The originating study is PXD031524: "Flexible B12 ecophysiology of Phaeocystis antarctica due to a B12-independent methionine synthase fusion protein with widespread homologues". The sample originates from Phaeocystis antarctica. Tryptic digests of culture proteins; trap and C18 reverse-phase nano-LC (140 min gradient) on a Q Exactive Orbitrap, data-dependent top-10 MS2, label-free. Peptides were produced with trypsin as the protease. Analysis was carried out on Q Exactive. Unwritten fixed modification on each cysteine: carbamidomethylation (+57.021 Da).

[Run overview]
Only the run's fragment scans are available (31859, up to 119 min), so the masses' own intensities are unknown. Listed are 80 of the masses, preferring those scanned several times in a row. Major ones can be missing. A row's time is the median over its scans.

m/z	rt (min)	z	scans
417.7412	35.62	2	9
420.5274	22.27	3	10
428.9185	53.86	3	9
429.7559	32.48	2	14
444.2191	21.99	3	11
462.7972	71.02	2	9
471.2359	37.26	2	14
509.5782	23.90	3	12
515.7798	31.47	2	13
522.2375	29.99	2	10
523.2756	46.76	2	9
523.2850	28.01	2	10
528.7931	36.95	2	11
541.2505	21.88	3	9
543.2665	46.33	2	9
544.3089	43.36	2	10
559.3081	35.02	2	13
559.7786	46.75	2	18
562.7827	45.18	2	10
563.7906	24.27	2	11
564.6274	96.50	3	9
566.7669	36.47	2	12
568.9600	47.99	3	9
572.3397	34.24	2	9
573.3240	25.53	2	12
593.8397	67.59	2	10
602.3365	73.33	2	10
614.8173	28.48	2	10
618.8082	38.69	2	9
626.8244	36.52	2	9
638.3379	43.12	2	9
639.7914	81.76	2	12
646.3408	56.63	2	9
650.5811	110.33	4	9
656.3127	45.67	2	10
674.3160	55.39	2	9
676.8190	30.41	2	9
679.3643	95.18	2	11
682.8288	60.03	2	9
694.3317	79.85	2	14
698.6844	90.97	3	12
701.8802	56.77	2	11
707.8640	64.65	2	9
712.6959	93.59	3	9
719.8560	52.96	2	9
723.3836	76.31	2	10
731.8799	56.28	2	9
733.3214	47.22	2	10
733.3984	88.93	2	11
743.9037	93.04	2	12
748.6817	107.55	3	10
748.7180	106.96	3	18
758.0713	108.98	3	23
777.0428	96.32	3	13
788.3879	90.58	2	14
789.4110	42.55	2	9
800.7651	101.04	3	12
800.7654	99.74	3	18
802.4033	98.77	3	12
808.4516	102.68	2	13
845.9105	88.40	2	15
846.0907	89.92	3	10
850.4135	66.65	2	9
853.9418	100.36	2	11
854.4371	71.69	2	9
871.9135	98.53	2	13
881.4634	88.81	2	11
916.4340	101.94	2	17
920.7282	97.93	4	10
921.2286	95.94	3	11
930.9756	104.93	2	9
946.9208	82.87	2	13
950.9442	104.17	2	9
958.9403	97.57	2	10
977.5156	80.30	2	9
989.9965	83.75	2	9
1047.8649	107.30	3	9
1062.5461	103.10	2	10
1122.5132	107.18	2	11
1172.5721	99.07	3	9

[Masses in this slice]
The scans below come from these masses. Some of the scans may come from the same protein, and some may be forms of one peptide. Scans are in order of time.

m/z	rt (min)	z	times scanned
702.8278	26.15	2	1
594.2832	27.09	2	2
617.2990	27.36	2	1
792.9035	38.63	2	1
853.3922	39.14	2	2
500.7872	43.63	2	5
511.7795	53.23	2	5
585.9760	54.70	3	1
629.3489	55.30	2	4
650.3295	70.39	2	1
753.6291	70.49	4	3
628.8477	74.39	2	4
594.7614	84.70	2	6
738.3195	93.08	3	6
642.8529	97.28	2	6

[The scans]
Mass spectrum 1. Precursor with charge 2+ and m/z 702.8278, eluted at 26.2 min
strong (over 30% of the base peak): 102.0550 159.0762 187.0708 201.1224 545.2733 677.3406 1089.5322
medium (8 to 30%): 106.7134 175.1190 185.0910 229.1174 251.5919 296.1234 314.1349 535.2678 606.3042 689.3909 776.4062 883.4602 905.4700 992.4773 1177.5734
Proposed peptides:
- DAEPSEVAASTAEK (prob. 0.99)
Source protein: Chromo domain-containing protein (PANT1444_LOCUS17202, A0A7S0HW18)
Annotated peaks: 187.0708 -> b2; 159.0762 -> a2; 545.2733 -> y11²⁺; 677.3406 -> y7; 1089.5322 -> y11; 201.1224 -> int. EV-CO; 102.0550 -> E immonium; 992.4773 -> y10; 185.0910 -> int. PS; 776.4062 -> y8; 229.1174 -> int. EV; 606.3042 -> y6; 314.1349 -> int. EPS; 296.1234 -> int. EPS-H2O; 535.2678 -> y5

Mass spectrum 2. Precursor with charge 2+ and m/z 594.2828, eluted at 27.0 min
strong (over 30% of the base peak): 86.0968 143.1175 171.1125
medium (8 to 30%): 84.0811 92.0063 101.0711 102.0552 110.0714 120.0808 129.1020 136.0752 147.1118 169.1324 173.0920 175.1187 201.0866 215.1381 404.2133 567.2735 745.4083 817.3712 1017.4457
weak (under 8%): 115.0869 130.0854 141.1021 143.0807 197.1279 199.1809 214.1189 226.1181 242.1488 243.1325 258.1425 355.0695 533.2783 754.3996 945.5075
Proposed peptides:
- AVAESYYGAEK (prob. 0.99)
Source protein: Clp R domain-containing protein (PANT1444_LOCUS13541, A0A7S0HT39)
Annotated peaks: 143.1175 -> a2; 171.1125 -> b2; 136.0752 -> Y immonium; 84.0811 -> K-NH3 immonium; 129.1020 -> y1-H2O; 201.0866 -> int. AE; 404.2133 -> y4; 1017.4457 -> y9; 817.3712 -> y7; 173.0920 -> int. AE-CO; 102.0552 -> E immonium; 567.2735 -> y5; 147.1118 -> y1; 130.0854 -> y1-NH3; 242.1488 -> b3; 258.1425 -> y2-H2O

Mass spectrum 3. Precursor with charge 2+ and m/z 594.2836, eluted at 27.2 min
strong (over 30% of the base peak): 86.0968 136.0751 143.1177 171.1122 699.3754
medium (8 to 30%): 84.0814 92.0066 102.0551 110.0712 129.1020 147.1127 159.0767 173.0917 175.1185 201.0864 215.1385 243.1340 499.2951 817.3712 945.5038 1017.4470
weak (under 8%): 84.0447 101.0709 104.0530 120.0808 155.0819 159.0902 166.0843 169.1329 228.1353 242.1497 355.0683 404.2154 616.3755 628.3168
The same precursor as scan 2 and at about the same time. Shared peaks include that scan's b2, b3, y1, y4, y7 and y9.
Proposed peptides:
- AVAESYYGAEK (prob. 0.99)
Source protein: Clp R domain-containing protein (PANT1444_LOCUS13541, A0A7S0HT39)
Annotated peaks: 143.1177 -> a2; 171.1122 -> b2; 136.0751 -> Y immonium; 129.1020 -> y1-H2O; 1017.4470 -> y9; 102.0551 -> E immonium; 84.0814 -> K-NH3 immonium; 147.1127 -> y1; 817.3712 -> y7; 242.1497 -> b3; 84.0447 -> E-H2O immonium; 404.2154 -> y4

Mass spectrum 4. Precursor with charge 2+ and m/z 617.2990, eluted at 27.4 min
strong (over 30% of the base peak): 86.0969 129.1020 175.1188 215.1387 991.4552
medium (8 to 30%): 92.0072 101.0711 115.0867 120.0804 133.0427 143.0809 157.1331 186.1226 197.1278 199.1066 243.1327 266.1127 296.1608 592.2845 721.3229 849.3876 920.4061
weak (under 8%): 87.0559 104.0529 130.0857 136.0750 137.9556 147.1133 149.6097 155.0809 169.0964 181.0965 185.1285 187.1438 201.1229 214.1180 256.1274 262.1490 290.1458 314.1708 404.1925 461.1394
Proposed peptides:
- ELAAQEQAMSR (prob. 0.99)
Source protein: Uncharacterized protein (PANT1444_LOCUS19837, A0A7S0I2Q5)
Annotated peaks: 86.0969 -> L/I immonium; 175.1188 -> y1; 215.1387 -> a2; 991.4552 -> y9; 721.3229 -> y6; 101.0711 -> Q immonium; 157.1331 -> int. LA-CO; 849.3876 -> y7; 296.1608 -> b3-H2O; 143.0809 -> int. AA; 115.0867 -> int. AA-CO; 592.2845 -> y5; 243.1327 -> b2; 104.0529 -> M immonium; 314.1708 -> b3; 185.1285 -> int. LA; 262.1490 -> y2

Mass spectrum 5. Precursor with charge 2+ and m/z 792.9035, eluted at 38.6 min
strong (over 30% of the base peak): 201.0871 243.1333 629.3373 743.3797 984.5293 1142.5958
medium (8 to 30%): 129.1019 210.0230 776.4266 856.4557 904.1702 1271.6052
Proposed peptides:
- EALESAQINPSGNVR (prob. 0.90)
Source protein: Ketosynthase family 3 (KS3) domain-containing protein (PANT1444_LOCUS21602, A0A7S0I5Z8)
Annotated peaks: 743.3797 -> y7; 629.3373 -> y6; 201.0871 -> b2; 984.5293 -> y9; 243.1333 -> int. LE; 1142.5958 -> y11; 856.4557 -> y8

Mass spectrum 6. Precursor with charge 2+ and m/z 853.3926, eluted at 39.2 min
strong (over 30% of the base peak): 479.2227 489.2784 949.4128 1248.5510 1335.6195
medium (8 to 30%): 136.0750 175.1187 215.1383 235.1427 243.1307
Proposed peptides:
- ELQSGLEGCQDNLSR (prob. 0.90)
Source protein: peptidylprolyl isomerase (PANT1444_LOCUS7498, A0A7S0EE94)
Annotated peaks: 949.4128 -> y8; 1335.6195 -> y12; 489.2784 -> y4; 1248.5510 -> y11; 215.1383 -> a2; 175.1187 -> y1; 243.1307 -> b2

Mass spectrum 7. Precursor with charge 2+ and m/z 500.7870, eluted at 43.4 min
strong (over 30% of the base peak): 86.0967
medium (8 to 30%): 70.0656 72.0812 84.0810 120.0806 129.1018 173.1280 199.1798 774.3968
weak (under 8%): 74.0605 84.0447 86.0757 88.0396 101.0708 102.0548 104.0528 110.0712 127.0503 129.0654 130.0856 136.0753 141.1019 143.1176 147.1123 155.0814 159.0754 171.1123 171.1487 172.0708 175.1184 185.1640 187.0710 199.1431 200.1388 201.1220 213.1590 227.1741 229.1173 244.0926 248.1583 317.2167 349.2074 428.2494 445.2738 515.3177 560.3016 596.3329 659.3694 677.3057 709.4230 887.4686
Proposed peptides:
- IIDVDQGLK (prob. 0.99)
Source protein: Translocon Sec61/SecY plug domain-containing protein (PANT1444_LOCUS4137, A0A7S0E7Q3)
Annotated peaks: 86.0967 -> L/I immonium; 199.1798 -> a2; 72.0812 -> V immonium; 129.1018 -> y1-H2O; 774.3968 -> y7; 84.0810 -> K-NH3 immonium; 147.1123 -> y1; 101.0708 -> Q immonium; 130.0856 -> y1-NH3; 317.2167 -> y3; 560.3016 -> y5; 201.1220 -> int. ID-CO; 84.0447 -> Q-NH3 immonium; 227.1741 -> b2; 445.2738 -> y4; 659.3694 -> y6; 143.1176 -> int. GL-CO; 244.0926 -> int. DQ; 88.0396 -> D immonium; 428.2494 -> y4-NH3; 171.1123 -> int. GL; 229.1173 -> int. ID

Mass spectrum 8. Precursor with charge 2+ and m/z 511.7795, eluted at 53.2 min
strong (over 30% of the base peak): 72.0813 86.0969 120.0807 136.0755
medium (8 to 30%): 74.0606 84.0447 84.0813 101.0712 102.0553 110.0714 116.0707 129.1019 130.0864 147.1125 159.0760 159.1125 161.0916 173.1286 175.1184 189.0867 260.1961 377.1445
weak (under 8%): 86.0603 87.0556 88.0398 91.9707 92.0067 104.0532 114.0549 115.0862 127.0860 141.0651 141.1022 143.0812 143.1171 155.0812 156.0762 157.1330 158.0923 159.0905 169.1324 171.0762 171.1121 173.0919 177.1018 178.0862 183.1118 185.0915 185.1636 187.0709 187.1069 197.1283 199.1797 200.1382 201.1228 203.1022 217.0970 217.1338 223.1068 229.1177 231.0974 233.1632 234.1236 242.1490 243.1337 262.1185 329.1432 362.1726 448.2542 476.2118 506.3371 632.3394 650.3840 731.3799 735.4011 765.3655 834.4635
Proposed peptides:
- TSVNDFVIK (prob. 0.98)
Source protein: Acetyltransferase component of pyruvate dehydrogenase complex (PANT1444_LOCUS9103, A0A7S0EIA6)
Annotated peaks: 86.0969 -> L/I immonium; 120.0807 -> F immonium; 72.0813 -> V immonium; 129.1019 -> y1-H2O; 147.1125 -> y1; 84.0813 -> K-NH3 immonium; 74.0606 -> a1; 161.0916 -> a2; 130.0864 -> y1-NH3; 159.1125 -> int. SV-CO; 189.0867 -> b2; 260.1961 -> y2; 377.1445 -> int. NDF; 88.0398 -> D immonium; 735.4011 -> y6; 476.2118 -> int. VNDF; 87.0556 -> N immonium; 187.1069 -> int. SV; 834.4635 -> y7; 171.0762 -> b2-H2O; 362.1726 -> int. DFV; 329.1432 -> int. VND; 506.3371 -> y4

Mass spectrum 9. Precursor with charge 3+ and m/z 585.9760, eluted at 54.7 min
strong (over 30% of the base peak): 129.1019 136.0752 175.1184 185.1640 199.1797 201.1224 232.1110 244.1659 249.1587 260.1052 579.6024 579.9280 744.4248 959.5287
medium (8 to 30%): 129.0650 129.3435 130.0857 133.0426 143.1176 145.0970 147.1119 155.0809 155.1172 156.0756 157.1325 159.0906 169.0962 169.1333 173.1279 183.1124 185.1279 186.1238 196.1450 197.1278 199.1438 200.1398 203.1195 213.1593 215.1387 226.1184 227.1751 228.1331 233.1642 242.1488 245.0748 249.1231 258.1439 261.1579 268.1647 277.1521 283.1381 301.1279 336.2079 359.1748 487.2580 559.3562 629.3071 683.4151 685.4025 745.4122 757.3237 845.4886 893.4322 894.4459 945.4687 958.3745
Proposed peptides:
- CVVVGNPANTNAAILSR (prob. 0.99)
Source protein: Malate dehydrogenase (PANT1444_LOCUS6651, A0A7S0EDJ7)
Annotated peaks: 175.1184 -> y1; 959.5287 -> y9; 232.1110 -> a2; 260.1052 -> b2; 744.4248 -> y7; 559.3562 -> y5; 845.4886 -> y8; 359.1748 -> b3; 893.4322 -> b9-H2O; 629.3071 -> b6; 283.1381 -> int. NPA; 133.0426 -> a1

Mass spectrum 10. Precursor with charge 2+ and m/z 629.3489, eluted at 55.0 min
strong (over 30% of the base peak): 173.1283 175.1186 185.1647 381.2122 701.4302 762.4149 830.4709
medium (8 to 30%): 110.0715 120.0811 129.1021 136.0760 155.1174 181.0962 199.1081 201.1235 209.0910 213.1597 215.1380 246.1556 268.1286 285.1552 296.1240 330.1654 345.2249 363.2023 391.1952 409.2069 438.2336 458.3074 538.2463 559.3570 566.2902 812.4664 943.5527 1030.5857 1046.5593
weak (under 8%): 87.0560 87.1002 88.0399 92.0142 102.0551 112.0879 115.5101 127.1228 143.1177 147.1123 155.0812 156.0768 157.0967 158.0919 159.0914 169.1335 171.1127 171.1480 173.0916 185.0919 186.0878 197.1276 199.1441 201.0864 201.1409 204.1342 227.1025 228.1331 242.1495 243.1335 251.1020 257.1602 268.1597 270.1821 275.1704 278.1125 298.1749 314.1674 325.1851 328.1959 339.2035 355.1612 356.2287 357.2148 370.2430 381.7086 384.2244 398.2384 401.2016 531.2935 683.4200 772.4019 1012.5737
Proposed peptides: none found
Part of the spectrum fits: VIGGGLPVGAYAGK, charge 2, m/z 629.86; its peaks: 147.1123 -> y1; 204.1342 -> y2; 213.1597 -> b2; 270.1821 -> b3; 275.1704 -> y3; 384.2244 -> b5; 438.2336 -> y4; 566.2902 -> y6; 762.4149 -> y8; 1046.5593 -> y12

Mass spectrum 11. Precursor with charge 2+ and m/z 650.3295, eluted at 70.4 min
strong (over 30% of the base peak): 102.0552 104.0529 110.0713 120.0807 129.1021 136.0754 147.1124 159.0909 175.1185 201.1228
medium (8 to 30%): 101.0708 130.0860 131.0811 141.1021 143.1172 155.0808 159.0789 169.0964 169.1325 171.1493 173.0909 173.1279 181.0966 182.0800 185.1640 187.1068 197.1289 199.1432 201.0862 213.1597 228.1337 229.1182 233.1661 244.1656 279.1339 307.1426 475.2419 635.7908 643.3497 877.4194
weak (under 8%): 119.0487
Proposed peptides: no reliable match

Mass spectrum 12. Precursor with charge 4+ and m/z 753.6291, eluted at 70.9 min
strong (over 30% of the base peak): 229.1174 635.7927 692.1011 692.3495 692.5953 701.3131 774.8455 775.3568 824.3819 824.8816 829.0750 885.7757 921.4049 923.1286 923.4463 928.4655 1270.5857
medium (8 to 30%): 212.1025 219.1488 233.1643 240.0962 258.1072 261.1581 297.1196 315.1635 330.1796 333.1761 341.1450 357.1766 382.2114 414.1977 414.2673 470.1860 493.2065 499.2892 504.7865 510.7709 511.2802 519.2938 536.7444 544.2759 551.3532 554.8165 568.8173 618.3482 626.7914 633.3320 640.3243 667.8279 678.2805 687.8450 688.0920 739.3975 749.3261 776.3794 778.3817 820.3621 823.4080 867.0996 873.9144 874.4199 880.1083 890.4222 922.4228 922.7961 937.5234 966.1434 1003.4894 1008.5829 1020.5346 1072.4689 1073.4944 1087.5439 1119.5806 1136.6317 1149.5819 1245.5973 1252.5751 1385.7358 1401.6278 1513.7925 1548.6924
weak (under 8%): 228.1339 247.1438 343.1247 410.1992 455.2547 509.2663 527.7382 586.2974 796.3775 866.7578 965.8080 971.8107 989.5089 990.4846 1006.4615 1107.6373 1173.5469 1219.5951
Proposed peptides: no peptide assigned

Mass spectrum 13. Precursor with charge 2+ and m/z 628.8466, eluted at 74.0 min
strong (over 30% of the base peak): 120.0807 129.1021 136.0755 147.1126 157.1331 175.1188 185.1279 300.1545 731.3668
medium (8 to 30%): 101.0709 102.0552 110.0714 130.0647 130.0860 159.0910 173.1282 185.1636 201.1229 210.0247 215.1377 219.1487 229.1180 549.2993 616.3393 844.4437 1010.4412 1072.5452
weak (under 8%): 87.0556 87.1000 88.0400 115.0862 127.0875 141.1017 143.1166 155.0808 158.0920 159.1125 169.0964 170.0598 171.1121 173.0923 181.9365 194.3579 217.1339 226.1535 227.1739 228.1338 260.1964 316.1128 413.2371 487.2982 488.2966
Proposed peptides:
- AIDLIDEAAAVR (prob. 0.99)
Source protein: Clp R domain-containing protein (PANT1444_LOCUS13541, A0A7S0HT39)
Annotated peaks: 300.1545 -> b3; 157.1331 -> a2; 175.1188 -> y1; 731.3668 -> y7; 185.1279 -> b2; 616.3393 -> y6; 102.0552 -> E immonium; 844.4437 -> y8; 158.0920 -> y1-NH3; 413.2371 -> b4; 487.2982 -> y5; 316.1128 -> int. DEA; 88.0400 -> D immonium

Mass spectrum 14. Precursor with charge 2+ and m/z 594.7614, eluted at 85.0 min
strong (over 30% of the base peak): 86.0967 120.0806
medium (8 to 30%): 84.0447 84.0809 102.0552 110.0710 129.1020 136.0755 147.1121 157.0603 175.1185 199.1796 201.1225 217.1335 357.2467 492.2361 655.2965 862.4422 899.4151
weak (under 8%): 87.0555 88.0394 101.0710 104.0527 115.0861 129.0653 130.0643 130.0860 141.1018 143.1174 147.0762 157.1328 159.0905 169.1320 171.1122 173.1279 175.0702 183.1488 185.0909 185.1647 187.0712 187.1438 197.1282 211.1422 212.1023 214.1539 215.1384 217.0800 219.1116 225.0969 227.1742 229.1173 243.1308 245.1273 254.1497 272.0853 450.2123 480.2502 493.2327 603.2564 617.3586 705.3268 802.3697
Proposed peptides:
- SSDPFYWMR (prob. 0.99)
Source protein: Translocon Sec61/SecY plug domain-containing protein (PANT1444_LOCUS4137, A0A7S0E7Q3)
Annotated peaks: 120.0806 -> F immonium; 175.1185 -> y1; 136.0755 -> Y immonium; 899.4151 -> y6; 157.0603 -> b2-H2O; 655.2965 -> y4; 492.2361 -> y3; 272.0853 -> b3-H2O; 802.3697 -> y5; 175.0702 -> b2; 159.0905 -> W immonium; 147.0762 -> a2; 104.0527 -> M immonium; 450.2123 -> y6²⁺; 88.0394 -> D immonium

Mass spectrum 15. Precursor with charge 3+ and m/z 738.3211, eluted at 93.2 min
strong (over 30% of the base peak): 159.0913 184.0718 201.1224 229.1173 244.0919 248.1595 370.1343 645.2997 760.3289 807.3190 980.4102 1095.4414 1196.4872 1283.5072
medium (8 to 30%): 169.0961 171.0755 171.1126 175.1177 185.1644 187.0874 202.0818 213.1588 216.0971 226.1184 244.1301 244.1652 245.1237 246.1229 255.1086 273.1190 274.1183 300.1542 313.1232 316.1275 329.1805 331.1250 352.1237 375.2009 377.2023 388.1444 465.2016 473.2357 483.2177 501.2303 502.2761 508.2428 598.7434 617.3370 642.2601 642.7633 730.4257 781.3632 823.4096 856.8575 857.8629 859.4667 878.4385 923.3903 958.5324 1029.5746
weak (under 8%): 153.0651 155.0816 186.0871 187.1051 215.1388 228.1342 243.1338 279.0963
Proposed peptides: not identified

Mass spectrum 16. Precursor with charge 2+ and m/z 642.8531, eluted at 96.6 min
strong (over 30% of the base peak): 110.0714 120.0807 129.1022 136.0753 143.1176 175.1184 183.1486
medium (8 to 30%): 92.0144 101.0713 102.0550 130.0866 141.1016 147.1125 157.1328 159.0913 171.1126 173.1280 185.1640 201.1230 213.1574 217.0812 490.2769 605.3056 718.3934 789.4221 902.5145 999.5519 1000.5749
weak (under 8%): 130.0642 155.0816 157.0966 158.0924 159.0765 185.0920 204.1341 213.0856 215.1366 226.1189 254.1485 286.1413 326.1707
Proposed peptides:
- GIDPLALDMLAR (prob. 0.99)
Source protein: T-complex protein 1 subunit zeta (PANT1444_LOCUS1413, A0A7S0DY82)
Annotated peaks: 143.1176 -> a2; 175.1184 -> y1; 718.3934 -> y6; 789.4221 -> y7; 171.1126 -> b2; 999.5519 -> y9; 605.3056 -> y5; 902.5145 -> y8; 490.2769 -> y4; 286.1413 -> b3; 158.0924 -> y1-NH3; 326.1707 -> int. IDP

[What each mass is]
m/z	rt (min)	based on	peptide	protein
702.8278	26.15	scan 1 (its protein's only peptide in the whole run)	DAEPSEVAASTAEK	Chromo domain-containing protein (A0A7S0HW18) (rests on one peptide)
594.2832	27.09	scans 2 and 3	AVAESYYGAEK	Clp R domain-containing protein (A0A7S0HT39)
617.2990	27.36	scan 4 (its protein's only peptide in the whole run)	ELAAQEQAMSR	Uncharacterized protein (A0A7S0I2Q5) (rests on one peptide)
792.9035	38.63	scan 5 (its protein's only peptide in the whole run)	EALESAQINPSGNVR	Ketosynthase family 3 (KS3) domain-containing protein (A0A7S0I5Z8) (rests on one peptide)
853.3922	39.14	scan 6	ELQSGLEGCQDNLSR	peptidylprolyl isomerase (A0A7S0EE94)
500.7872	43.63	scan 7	IIDVDQGLK	Translocon Sec61/SecY plug domain-containing protein (A0A7S0E7Q3)
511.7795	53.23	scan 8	TSVNDFVIK	Acetyltransferase component of pyruvate dehydrogenase complex (A0A7S0EIA6)
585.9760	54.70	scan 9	CVVVGNPANTNAAILSR	Malate dehydrogenase (A0A7S0EDJ7)
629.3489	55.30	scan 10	unassigned	-
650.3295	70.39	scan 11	unassigned	-
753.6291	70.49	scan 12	unassigned	-
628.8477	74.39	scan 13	AIDLIDEAAAVR	Clp R domain-containing protein (A0A7S0HT39)
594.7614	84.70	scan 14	SSDPFYWMR	Translocon Sec61/SecY plug domain-containing protein (A0A7S0E7Q3)
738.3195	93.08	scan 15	unassigned	-
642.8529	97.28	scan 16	GIDPLALDMLAR	T-complex protein 1 subunit zeta (A0A7S0DY82)

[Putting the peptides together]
- Scans 2, 3 and 13: 2 peptides of Clp R domain-containing protein (PANT1444_LOCUS13541, A0A7S0HT39). These scans cover residues 455-466 and 581-591 of its 888 residues.
- Scans 7 and 14: 2 peptides of Translocon Sec61/SecY plug domain-containing protein (PANT1444_LOCUS4137, A0A7S0E7Q3). These scans cover residues 77-85 and 118-126 of its 464 residues.